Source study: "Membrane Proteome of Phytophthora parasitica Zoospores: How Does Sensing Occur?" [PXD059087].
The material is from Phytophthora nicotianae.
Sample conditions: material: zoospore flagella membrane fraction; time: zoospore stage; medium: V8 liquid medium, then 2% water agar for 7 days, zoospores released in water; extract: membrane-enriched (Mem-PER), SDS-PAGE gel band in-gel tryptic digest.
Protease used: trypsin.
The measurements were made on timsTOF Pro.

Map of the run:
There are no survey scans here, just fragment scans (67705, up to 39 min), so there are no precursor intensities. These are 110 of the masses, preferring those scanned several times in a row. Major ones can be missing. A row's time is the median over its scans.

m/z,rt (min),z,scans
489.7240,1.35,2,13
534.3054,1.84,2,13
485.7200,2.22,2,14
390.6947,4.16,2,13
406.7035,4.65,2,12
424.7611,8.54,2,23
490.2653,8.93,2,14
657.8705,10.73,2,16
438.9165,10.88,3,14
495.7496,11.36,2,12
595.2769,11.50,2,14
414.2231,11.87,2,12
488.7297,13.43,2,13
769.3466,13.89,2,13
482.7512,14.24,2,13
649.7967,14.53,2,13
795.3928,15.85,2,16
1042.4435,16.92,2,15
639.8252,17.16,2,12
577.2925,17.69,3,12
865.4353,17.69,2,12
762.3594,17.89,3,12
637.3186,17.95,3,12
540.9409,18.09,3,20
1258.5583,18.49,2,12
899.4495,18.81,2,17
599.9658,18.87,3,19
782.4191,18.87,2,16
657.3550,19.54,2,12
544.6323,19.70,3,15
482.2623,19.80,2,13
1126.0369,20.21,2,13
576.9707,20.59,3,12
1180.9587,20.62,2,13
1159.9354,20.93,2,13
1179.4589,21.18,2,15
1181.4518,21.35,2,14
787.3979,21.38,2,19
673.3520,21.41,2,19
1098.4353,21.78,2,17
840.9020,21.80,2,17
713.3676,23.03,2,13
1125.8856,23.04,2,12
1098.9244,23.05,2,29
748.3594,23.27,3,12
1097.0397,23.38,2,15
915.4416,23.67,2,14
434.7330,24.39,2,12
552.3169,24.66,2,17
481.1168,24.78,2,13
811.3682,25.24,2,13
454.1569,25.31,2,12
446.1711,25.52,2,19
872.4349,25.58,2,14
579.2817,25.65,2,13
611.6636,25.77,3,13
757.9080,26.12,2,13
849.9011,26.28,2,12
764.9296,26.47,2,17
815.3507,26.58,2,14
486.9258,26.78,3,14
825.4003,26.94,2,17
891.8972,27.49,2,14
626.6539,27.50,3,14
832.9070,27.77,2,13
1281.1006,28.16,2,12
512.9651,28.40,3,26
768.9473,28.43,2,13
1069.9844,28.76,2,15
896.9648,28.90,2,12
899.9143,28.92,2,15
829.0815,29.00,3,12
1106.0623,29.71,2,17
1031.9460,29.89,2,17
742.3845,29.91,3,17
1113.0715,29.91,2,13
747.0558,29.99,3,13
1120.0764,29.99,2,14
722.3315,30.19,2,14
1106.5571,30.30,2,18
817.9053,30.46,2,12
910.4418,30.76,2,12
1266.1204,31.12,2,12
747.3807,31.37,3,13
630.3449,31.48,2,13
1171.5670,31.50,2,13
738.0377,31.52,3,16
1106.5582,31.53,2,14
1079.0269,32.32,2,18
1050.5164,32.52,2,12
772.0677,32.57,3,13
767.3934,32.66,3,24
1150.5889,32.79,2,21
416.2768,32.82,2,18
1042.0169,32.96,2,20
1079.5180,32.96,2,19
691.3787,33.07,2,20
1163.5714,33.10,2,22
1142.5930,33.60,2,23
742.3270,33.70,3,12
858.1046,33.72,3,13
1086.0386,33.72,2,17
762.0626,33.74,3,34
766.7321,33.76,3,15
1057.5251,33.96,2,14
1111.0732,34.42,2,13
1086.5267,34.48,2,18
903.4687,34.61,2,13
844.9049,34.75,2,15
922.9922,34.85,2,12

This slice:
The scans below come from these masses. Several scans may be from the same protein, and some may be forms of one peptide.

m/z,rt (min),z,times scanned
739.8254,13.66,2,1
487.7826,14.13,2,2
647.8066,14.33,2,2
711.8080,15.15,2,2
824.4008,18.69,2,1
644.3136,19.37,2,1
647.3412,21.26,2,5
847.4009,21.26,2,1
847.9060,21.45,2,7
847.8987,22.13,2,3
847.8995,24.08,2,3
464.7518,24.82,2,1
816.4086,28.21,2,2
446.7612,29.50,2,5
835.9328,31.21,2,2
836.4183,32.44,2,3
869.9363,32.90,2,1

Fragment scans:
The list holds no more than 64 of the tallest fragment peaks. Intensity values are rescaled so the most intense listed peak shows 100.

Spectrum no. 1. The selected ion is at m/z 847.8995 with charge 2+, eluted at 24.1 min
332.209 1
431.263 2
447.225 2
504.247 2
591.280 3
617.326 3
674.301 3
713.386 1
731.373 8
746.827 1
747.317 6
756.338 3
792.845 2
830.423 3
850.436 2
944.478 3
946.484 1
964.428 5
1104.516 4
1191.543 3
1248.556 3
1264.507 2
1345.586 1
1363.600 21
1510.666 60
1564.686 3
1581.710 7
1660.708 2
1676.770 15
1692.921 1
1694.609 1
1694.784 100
Fragment matches: 431.26 y(4)+, 617.33 y(6)+, 731.37 y(7)+, 944.48 y(9)+, 1104.52 y(10)+, 1191.54 y(11)+, 1248.56 y(12)+, 1363.60 y(13)+, 1510.67 y(14)+, 1581.71 y(15)+, 447.23 b(4)+, 504.25 b(5)+, 591.28 b(6)+, 964.43 b(9)+, 1345.59 y(13)-H2O+, 746.83 y(14)-H2O++, 747.32 y(14)-NH3++, 1564.69 y(15)-NH3+, 1694.78 p+
Top candidate: LAFN(deam)GSC(cam)NVNGELNGK
Reliability: 99%

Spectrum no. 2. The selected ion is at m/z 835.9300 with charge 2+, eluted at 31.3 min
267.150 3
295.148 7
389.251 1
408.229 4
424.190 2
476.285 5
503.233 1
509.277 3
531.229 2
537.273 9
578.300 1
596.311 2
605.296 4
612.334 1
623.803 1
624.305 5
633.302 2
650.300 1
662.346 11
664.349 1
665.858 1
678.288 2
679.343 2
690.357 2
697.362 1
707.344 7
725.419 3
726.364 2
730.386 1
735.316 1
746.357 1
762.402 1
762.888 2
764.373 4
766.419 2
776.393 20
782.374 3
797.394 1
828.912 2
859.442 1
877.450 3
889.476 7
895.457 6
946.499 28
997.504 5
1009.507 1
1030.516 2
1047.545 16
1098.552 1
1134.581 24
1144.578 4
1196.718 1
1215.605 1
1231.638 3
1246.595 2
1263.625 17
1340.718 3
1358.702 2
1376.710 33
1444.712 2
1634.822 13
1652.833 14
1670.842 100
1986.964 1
Fragment matches: 389.25 y(3)+, 476.29 y(4)+, 662.35 y(6)+, 776.39 y(7)+, 889.48 y(8)+, 946.50 y(9)+, 1047.55 y(10)+, 1134.58 y(11)+, 1263.63 y(12)+, 1376.71 y(13)+, 295.15 b(2)+, 408.23 b(3)+, 537.27 b(4)+, 624.31 b(5)+, 782.37 b(7)+, 895.46 b(8)+, 1009.51 b(9)+, 1030.52 y(10)-NH3+, 1246.60 y(12)-NH3+, 623.80 y(12)-NH3++, 1358.70 y(13)-H2O+, 707.34 b(6)-H2O+, 764.37 b(7)-H2O+, 877.45 b(8)-H2O+, 267.15 a(2)+, 509.28 a(4)+, 596.31 a(5)+, 1670.84 p+
Top candidate: FFIESTGLNGESTLR
Reliability: 99%

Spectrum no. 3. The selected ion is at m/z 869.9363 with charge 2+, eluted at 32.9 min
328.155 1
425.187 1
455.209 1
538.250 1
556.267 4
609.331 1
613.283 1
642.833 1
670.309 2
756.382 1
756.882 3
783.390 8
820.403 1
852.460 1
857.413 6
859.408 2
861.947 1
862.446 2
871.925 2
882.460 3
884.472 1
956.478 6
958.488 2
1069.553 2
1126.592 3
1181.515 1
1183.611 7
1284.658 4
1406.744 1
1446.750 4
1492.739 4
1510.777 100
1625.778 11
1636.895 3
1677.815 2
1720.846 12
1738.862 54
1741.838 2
Fragment matches: 609.33 y(5)+, 857.41 y(7)+, 956.48 y(8)+, 1069.55 y(9)+, 1126.59 y(10)+, 1183.61 y(11)+, 1284.66 y(12)+, 642.83 y(12)++, 1510.78 y(14)+, 1625.78 y(15)+, 455.21 b(4)+, 556.27 b(5)+, 613.28 b(6)+, 670.31 b(7)+, 783.39 b(8)+, 882.46 b(9)+, 1446.75 y(14)-CH4SO+, 1492.74 y(14)-H2O+, 538.25 b(5)-H2O+, 1738.86 p+, 328.16 int(PET)
Top candidate: IDPETGGIVTM(ox)FDLSK
Reliability: 99%

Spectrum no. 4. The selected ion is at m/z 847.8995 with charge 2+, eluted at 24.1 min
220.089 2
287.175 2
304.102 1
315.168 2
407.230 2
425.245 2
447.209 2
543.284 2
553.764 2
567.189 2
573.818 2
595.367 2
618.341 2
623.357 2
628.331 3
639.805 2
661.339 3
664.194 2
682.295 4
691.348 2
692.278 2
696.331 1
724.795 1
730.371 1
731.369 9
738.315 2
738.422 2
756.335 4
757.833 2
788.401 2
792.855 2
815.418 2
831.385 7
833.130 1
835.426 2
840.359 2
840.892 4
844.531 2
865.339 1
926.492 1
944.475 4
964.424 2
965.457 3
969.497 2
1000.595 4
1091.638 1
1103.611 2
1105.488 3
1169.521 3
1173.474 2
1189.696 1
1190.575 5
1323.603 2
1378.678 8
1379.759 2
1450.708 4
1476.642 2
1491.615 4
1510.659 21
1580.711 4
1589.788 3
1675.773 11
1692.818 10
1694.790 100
Fragment matches: 731.37 y(7)+, 944.48 y(9)+, 682.30 y(13)++, 1510.66 y(14)+, 865.34 b(8)+, 964.42 b(9)+, 543.28 y(5)-NH3+
Top candidate: LAFN(deam)GSC(cam)NVNGELNGK
Reliability: 45%

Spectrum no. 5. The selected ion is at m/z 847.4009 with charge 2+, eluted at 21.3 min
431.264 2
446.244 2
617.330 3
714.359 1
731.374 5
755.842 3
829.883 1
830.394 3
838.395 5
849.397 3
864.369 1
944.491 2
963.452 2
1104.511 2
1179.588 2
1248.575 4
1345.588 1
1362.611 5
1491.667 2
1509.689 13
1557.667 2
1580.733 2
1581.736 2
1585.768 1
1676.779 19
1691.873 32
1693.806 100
Relative to scan 1, this peptide measures about 1.00 Da lighter. Shared peaks include scan 1's y(4)+, y(6)+, y(7)+, y(9)+, y(10)+ and y(12)+. Shifted by that mass: that scan's b(9)+ to 963.45, y(13)+ to 1362.61, y(14)+ to 1509.69, y(15)+ to 1580.73.
Fragment matches: 431.26 y(4)+, 617.33 y(6)+, 731.37 y(7)+, 944.49 y(9)+, 1104.51 y(10)+, 1248.58 y(12)+, 1362.61 y(13)+, 1509.69 y(14)+, 1580.73 y(15)+, 446.24 b(4)+, 864.37 b(8)+, 963.45 b(9)+, 714.36 y(7)-NH3+, 1345.59 y(13)-NH3+, 1491.67 y(14)-H2O+, 838.40 p-H2O++, 1693.81 p+, 1581.74 y(15)+ iso1
Top candidate: LAFNGSC(cam)NVNGELNGK
Reliability: 99%

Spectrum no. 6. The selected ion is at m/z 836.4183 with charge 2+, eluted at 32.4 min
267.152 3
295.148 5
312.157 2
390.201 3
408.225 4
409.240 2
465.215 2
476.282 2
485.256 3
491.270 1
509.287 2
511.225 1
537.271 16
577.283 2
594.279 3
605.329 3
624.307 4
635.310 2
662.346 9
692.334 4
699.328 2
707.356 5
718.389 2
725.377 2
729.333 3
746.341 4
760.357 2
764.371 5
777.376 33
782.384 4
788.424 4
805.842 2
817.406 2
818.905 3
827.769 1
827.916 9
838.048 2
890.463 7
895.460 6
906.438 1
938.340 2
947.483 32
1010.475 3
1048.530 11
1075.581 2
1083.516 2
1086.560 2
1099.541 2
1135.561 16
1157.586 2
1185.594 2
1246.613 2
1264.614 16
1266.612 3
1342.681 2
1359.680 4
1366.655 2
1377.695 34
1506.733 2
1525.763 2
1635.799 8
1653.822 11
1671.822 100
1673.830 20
Relative to scan 2, the neutral mass is about 0.98 Da heavier. Recurring here: scan 2's b(2)+, b(3)+, b(4)+, b(5)+, b(7)+, b(8)+, y(4)+ and y(6)+. Moved by the same mass: that scan's b(9)+ to 1010.48, y(7)+ to 777.38, y(8)+ to 890.46, y(9)+ to 947.48, y(10)+ to 1048.53.
Fragment matches: 476.28 y(4)+, 605.33 y(5)+, 662.35 y(6)+, 777.38 y(7)+, 890.46 y(8)+, 947.48 y(9)+, 1048.53 y(10)+, 1135.56 y(11)+, 1264.61 y(12)+, 1377.70 y(13)+, 295.15 b(2)+, 408.23 b(3)+, 537.27 b(4)+, 624.31 b(5)+, 782.38 b(7)+, 895.46 b(8)+, 1010.48 b(9)+, 760.36 y(7)-NH3+, 1246.61 y(12)-H2O+, 1359.68 y(13)-H2O+, 1506.73 y(14)-H2O+, 764.37 b(7)-H2O+, 267.15 a(2)+, 827.92 p-NH3++, 1671.82 p+, 390.20 int(FIE)
Top candidate: FFIESTGLN(deam)GESTLR
Reliability: 99%

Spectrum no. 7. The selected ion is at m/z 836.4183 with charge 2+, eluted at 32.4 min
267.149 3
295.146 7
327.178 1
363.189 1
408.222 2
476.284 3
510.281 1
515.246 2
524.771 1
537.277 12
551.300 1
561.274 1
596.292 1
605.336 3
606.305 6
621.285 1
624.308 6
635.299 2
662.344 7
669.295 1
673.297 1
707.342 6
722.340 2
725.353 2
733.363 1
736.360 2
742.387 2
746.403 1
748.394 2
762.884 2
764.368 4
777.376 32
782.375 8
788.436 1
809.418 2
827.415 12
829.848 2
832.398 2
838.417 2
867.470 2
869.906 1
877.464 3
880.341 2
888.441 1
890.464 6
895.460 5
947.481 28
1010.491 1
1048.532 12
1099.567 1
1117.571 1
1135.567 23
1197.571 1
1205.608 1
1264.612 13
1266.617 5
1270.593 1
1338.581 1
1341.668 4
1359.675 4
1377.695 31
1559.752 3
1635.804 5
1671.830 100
The same precursor as scan 6 and at about the same time. Recurring here: that scan's y(6)+, y(7)+, y(8)+, y(9)+, y(10)+, y(11)+, y(12)+ and y(13)+.
Fragment matches: 476.28 y(4)+, 605.34 y(5)+, 662.34 y(6)+, 777.38 y(7)+, 890.46 y(8)+, 947.48 y(9)+, 1048.53 y(10)+, 524.77 y(10)++, 1135.57 y(11)+, 1264.61 y(12)+, 1377.70 y(13)+, 762.88 y(14)++, 295.15 b(2)+, 537.28 b(4)+, 624.31 b(5)+, 725.35 b(6)+, 782.38 b(7)+, 895.46 b(8)+, 1010.49 b(9)+, 1117.57 y(11)-H2O+, 1359.68 y(13)-H2O+, 606.31 b(5)-H2O+, 707.34 b(6)-H2O+, 764.37 b(7)-H2O+, 267.15 a(2)+, 867.47 a(8)+, 827.42 p-H2O++, 1671.83 p+
Top candidate: FFIESTGLN(deam)GESTLR
Reliability: 99%

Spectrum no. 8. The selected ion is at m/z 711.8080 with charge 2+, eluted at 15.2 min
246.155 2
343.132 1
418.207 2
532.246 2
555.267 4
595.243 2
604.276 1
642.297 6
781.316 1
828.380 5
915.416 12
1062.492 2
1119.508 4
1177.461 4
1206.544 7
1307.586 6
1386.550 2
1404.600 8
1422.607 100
Fragment matches: 246.16 y(2)+, 418.21 y(4)+, 555.27 y(5)+, 642.30 y(6)+, 828.38 y(7)+, 915.42 y(8)+, 1062.49 y(9)+, 1119.51 y(10)+, 1206.54 y(11)+, 1307.59 y(12)+, 595.24 b(6)+, 781.32 b(7)+, 1177.46 b(11)+, 343.13 b(4)-H2O+, 1422.61 p+
Top candidate: DTSGFSWSHGDAR
Reliability: 99%

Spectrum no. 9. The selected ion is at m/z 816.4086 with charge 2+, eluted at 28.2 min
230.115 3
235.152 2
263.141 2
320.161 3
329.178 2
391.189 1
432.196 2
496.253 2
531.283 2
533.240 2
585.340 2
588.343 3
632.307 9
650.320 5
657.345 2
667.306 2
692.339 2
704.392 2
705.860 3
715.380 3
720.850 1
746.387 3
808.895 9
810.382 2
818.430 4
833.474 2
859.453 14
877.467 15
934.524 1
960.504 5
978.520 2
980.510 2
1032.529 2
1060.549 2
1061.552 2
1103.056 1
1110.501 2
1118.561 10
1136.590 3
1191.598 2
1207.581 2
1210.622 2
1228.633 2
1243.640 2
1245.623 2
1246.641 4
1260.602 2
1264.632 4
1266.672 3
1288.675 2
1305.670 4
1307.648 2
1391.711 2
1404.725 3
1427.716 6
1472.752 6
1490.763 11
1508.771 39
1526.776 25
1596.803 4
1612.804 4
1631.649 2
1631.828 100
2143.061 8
Fragment matches: nothing assigned
Top candidate: no reliable match

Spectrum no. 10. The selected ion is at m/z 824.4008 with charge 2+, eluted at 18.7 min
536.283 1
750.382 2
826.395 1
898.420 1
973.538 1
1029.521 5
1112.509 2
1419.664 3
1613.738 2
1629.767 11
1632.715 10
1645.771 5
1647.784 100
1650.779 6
Fragment matches: 898.42 y(8)+, 1112.51 y(10)+, 1419.66 y(13)+, 536.28 b(5)+, 750.38 b(7)+, 1647.78 p+
Top candidate: EVGHIDVSMYNGAQK
Reliability: 60%

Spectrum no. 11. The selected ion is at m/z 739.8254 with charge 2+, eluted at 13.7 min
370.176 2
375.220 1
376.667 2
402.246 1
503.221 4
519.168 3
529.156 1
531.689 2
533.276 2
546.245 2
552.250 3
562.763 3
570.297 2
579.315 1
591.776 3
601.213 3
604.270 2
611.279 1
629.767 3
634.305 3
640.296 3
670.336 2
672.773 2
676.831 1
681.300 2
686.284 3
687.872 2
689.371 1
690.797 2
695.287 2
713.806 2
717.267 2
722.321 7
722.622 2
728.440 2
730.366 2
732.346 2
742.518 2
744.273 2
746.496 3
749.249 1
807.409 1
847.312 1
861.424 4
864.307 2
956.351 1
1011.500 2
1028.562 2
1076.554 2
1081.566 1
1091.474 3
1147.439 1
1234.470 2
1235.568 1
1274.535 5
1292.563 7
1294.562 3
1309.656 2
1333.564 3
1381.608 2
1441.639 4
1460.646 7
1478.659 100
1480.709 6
Fragment matches: 375.22 y(3)+, 861.42 y(7)+, 1091.47 y(9)+, 546.25 y(9)++, 1292.56 y(11)+, 1274.54 y(11)-H2O+, 681.30 y(12)-H2O++, 370.18 b(4)-H2O+, 601.21 b(6)-NH3+, 1478.66 p+
Top candidate: VSSNDDDEELEVK
Reliability: 55%

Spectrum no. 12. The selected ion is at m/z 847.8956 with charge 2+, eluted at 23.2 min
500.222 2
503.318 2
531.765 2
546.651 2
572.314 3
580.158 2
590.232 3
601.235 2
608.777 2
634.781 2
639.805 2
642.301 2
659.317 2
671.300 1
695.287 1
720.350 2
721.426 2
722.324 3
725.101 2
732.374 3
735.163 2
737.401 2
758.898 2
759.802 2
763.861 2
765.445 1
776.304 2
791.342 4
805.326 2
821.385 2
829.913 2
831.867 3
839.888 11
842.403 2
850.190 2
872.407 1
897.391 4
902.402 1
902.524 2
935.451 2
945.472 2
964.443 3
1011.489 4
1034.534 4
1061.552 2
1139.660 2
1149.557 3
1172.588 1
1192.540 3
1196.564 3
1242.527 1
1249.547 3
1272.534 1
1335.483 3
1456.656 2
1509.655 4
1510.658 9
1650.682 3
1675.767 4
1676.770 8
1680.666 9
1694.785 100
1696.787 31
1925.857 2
Fragment matches: 945.47 y(9)+, 1192.54 y(11)+, 1249.55 y(12)+, 1510.66 y(14)+, 791.34 y(15)++, 1694.79 p+
Top candidate: LAFNGSC(cam)NVN(deam)GELNGK
Reliability: 30%
Alternatives: LAFNGSC(cam)NVNGELN(deam)GK (confidence 25%); LAFNGSC(cam)N(deam)VNGELNGK (confidence 5%)
Positional isomers that this scan does not fully resolve.

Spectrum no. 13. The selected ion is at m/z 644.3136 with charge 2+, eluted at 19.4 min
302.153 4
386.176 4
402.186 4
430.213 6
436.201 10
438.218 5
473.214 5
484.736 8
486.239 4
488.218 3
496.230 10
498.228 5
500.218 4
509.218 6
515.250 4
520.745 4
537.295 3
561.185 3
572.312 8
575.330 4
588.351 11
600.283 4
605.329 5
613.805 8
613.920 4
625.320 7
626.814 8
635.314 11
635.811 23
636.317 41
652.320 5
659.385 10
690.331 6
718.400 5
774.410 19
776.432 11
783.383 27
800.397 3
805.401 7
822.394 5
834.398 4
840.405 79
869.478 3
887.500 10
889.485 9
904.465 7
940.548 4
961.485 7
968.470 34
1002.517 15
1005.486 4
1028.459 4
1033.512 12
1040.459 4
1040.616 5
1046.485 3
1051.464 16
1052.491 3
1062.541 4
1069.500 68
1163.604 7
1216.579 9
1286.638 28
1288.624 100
Fragment matches: 436.20 y(3)+, 636.32 y(5)+, 783.38 y(6)+, 840.41 y(7)+, 968.47 y(8)+, 484.74 y(8)++, 1069.50 y(9)+, 1216.58 y(10)+, 652.32 b(6)+, 822.39 y(7)-H2O+, 904.47 y(8)-CH4SO+, 1052.49 y(9)-NH3+, 600.28 y(10)-NH3++, 302.15 b(3)-H2O+, 430.21 b(4)-H2O+, 488.22 b(5)-NH3+, 635.31 p-H2O++
Top candidate: AFTQGFTVM(ox)NR
Reliability: 99%

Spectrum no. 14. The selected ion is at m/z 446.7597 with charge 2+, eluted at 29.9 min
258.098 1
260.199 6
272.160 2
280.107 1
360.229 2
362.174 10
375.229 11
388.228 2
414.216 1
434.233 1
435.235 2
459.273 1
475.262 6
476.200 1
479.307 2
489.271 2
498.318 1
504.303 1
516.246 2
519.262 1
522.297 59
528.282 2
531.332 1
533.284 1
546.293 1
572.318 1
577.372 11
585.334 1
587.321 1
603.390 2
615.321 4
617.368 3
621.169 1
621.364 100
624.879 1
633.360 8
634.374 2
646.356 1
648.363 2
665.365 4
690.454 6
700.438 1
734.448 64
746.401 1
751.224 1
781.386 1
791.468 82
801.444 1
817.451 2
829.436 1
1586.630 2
Fragment matches: 260.20 y(2)+, 375.23 y(3)+, 522.30 y(4)+, 621.36 y(5)+, 734.45 y(6)+, 791.47 y(7)+, 272.16 b(3)+, 746.40 b(7)+, 615.32 b(6)-H2O+, 360.23 int(LVF), 362.17 int(VFD)
Top candidate: TGLVFDLK
Reliability: 99%

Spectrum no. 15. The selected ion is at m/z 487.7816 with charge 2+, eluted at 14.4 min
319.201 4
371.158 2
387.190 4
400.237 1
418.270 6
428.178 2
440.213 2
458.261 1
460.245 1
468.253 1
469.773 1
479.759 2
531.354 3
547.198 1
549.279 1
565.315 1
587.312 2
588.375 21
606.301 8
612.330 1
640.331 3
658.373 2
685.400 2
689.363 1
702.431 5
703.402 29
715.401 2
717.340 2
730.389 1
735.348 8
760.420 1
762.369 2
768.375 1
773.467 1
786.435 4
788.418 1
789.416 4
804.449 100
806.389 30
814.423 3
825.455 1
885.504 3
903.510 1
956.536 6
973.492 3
Fragment matches: 319.20 y(3)+, 418.27 y(4)+, 531.35 y(5)+, 588.38 y(6)+, 703.40 y(7)+, 804.45 y(8)+, 903.51 y(9)+, 387.19 b(4)+, 685.40 y(7)-H2O+, 786.44 y(8)-H2O+, 885.50 y(9)-H2O+
Top candidate: AVTDGIVTAK
Reliability: 99%

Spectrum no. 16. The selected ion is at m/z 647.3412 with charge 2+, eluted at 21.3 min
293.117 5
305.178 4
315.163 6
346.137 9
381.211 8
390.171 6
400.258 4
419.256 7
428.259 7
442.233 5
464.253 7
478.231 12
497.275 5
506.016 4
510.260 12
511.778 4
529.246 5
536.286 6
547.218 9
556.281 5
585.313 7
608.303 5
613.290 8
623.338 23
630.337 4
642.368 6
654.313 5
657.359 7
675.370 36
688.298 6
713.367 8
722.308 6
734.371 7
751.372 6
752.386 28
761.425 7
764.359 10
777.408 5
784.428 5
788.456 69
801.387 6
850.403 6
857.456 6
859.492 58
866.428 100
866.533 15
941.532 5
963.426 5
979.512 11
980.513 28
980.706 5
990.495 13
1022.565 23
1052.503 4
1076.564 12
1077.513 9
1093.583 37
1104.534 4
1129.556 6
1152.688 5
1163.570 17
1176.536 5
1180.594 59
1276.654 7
Fragment matches: 381.21 y(3)+, 510.26 y(4)+, 623.34 y(5)+, 752.39 y(6)+, 866.43 y(7)+, 979.51 y(8)+, 1180.59 y(10)+, 315.16 b(3)+, 784.43 b(7)+, 734.37 y(6)-H2O+, 1163.57 y(10)-NH3+, 654.31 b(6)-NH3+, 1129.56 b(10)-H2O+
Top candidate: ISNINELEYAK
Reliability: 99%

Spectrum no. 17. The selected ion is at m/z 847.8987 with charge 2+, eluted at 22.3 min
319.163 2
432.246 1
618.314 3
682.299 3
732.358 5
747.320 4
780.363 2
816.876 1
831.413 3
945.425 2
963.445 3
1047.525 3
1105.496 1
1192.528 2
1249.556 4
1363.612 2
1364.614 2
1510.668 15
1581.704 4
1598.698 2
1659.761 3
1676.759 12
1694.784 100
The same precursor as scan 1, but 2 min earlier. A modification may sit on another residue here, which would move the fragments between the two sites. The peaks in common include scan 1's y(13)+, y(14)+ and y(15)+.
Fragment matches: 319.16 y(3)+, 432.25 y(4)+, 618.31 y(6)+, 732.36 y(7)+, 831.41 y(8)+, 1105.50 y(10)+, 1192.53 y(11)+, 1249.56 y(12)+, 1363.61 y(13)+, 682.30 y(13)++, 1510.67 y(14)+, 1581.70 y(15)+, 963.45 b(9)+, 747.32 y(14)-NH3++, 945.43 b(9)-H2O+, 1694.78 p+, 1364.61 y(13)+ iso1
Top candidate: LAFNGSC(cam)NVNGELN(deam)GK
Reliability: 95%

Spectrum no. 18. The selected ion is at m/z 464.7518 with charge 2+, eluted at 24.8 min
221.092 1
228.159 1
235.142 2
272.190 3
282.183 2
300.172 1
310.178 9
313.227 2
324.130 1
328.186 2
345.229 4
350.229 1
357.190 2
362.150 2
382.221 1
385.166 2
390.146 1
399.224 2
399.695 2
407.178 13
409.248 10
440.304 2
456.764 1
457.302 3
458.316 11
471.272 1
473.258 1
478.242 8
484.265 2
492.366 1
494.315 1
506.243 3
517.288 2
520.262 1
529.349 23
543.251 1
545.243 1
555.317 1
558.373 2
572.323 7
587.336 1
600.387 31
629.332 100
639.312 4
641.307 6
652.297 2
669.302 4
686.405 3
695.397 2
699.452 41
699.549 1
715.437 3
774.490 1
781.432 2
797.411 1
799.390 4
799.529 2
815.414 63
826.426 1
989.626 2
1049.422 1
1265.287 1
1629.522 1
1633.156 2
Fragment matches: 310.18 y(2)+, 409.25 y(3)+, 629.33 y(5)+, 815.41 y(6)+, 300.17 b(2)+, 357.19 b(3)+, 520.26 b(4)+, 399.70 y(6)-NH3++, 221.09 int(GY), 506.24 int(WGYV)
Top candidate: LWGYVYK
Reliability: 99%

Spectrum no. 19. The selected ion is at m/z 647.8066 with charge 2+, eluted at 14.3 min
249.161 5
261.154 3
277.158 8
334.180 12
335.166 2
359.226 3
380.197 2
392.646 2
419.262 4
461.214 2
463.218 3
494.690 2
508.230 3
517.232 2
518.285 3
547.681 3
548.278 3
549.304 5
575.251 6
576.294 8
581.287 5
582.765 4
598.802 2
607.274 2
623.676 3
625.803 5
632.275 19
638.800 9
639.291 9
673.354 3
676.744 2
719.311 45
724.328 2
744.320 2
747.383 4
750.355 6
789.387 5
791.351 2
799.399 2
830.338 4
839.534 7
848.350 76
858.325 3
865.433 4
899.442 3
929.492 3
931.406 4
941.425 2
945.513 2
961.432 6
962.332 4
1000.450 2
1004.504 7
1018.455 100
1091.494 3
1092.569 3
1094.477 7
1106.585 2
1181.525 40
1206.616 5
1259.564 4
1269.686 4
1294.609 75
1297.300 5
Fragment matches: nothing assigned
Top candidate: no reliable match

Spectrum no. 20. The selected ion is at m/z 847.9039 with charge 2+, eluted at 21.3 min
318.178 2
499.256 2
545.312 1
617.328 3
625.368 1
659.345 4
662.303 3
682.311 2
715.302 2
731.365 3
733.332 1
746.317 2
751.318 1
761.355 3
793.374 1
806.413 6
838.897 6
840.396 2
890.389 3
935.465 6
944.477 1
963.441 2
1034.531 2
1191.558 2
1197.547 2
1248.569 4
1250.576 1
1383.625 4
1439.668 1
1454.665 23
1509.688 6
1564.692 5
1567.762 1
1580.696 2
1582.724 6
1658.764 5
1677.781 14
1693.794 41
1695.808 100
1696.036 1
Fragment matches: 318.18 y(3)+, 617.33 y(6)+, 731.37 y(7)+, 944.48 y(9)+, 1191.56 y(11)+, 1248.57 y(12)+, 1509.69 y(14)+, 1580.70 y(15)+, 963.44 b(9)+, 838.90 p-NH3++, 1693.79 p+
Top candidate: LAFNGSC(cam)NVNGELNGK with an M+1 precursor
Reliability: 90%

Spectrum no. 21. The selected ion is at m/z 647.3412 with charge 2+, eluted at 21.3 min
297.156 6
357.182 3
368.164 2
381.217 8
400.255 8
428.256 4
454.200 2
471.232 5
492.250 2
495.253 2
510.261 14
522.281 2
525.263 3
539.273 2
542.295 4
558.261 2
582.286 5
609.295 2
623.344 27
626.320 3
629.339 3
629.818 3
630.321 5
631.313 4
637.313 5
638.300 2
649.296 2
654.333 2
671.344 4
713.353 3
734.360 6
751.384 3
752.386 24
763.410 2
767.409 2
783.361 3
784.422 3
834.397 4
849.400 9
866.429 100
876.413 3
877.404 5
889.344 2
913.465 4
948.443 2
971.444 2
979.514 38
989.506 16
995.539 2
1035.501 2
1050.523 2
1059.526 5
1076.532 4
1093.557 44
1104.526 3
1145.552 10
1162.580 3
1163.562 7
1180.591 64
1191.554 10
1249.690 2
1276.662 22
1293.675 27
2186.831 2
Same precursor as scan 16 and at about the same time. Recurring here: that scan's b(7)+, y(3)+, y(4)+, y(5)+, y(6)+, y(7)+, y(8)+ and y(10)+.
Fragment matches: 381.22 y(3)+, 510.26 y(4)+, 623.34 y(5)+, 752.39 y(6)+, 866.43 y(7)+, 979.51 y(8)+, 1093.56 y(9)+, 1180.59 y(10)+, 428.26 b(4)+, 542.30 b(5)+, 671.34 b(6)+, 784.42 b(7)+, 913.47 b(8)+, 1076.53 b(9)+, 492.25 y(4)-H2O+, 849.40 y(7)-NH3+, 1162.58 y(10)-H2O+, 1163.56 y(10)-NH3+, 582.29 y(10)-NH3++, 297.16 b(3)-H2O+, 525.26 b(5)-NH3+, 400.26 a(4)+, 1293.68 p+
Top candidate: ISNINELEYAK
Reliability: 99%

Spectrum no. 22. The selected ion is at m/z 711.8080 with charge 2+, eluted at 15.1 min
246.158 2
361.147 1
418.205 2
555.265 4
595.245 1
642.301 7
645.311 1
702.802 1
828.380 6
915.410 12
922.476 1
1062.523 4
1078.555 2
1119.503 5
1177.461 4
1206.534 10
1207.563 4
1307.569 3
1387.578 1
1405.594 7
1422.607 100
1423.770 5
Same precursor as scan 8 and at about the same time. Shared peaks include scan 8's y(4)+, y(5)+, y(6)+, y(7)+, y(8)+, y(10)+, y(11)+ and y(12)+.
Fragment matches: 246.16 y(2)+, 418.21 y(4)+, 555.27 y(5)+, 642.30 y(6)+, 828.38 y(7)+, 915.41 y(8)+, 1119.50 y(10)+, 1206.53 y(11)+, 1307.57 y(12)+, 595.25 b(6)+, 1177.46 b(11)+, 702.80 p-H2O++, 1422.61 p+
Top candidate: DTSGFSWSHGDAR
Reliability: 99%

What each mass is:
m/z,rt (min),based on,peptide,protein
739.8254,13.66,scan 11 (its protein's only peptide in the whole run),VSSNDDDEELEVK (uncertain),"Lipase 1 (A0A0W8CKV0), if the peptide is right (rests on one peptide)"
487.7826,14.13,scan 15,AVTDGIVTAK,Cytochrome b561 domain-containing protein (W2P3W1)
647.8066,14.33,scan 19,unassigned,-
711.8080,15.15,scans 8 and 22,DTSGFSWSHGDAR,Cytochrome b561 domain-containing protein (W2P3W1)
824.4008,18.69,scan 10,EVGHIDVSMYNGAQK (uncertain),"Glutaminyl-peptide cyclotransferase (A0A0W8BW29), if the peptide is right"
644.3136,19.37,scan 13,AFTQGFTVM(ox)NR,Glutaminyl-peptide cyclotransferase (A0A0W8BW29)
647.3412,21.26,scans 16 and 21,ISNINELEYAK,Glutaminyl-peptide cyclotransferase (A0A0W8BW29)
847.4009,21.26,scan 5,LAFNGSC(cam)NVNGELNGK,Cytochrome b561 domain-containing protein (W2P3W1)
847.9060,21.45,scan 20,LAFNGSC(cam)NVNGELNGK with an M+1 precursor,Cytochrome b561 domain-containing protein (W2P3W1)
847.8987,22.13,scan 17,LAFNGSC(cam)NVNGELN(deam)GK,Cytochrome b561 domain-containing protein (W2P3W1)
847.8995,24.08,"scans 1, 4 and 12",LAFN(deam)GSC(cam)NVNGELNGK,Cytochrome b561 domain-containing protein (W2P3W1)
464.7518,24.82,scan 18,LWGYVYK,Glutaminyl-peptide cyclotransferase (A0A0W8BW29)
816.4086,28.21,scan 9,unassigned,-
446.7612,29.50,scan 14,TGLVFDLK,Glutaminyl-peptide cyclotransferase (A0A0W8BW29)
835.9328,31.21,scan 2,FFIESTGLNGESTLR,Glutaminyl-peptide cyclotransferase (A0A0W8BW29)
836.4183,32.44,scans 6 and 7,FFIESTGLN(deam)GESTLR,Glutaminyl-peptide cyclotransferase (A0A0W8BW29)
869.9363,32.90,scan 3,IDPETGGIVTM(ox)FDLSK,Glutaminyl-peptide cyclotransferase (A0A0W8BW29)

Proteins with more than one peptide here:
- Scans 1, 5, 8, 15, 17, 20 and 22: 3 peptides of Cytochrome b561 domain-containing protein (L914_01778, W2P3W1). These scans cover residues 32-54 and 188-203 of its 267 residues. Scans 4 and 12 may belong here too.
- Scans 2, 3, 6, 7, 13, 14, 16, 18 and 21: 6 peptides of Glutaminyl-peptide cyclotransferase (AM587_10011359, A0A0W8BW29). These scans cover residues 113-123, 128-142, 183-190, 258-268, 284-299 and 332-338 of its 346 residues. Scan 10 may belong here too.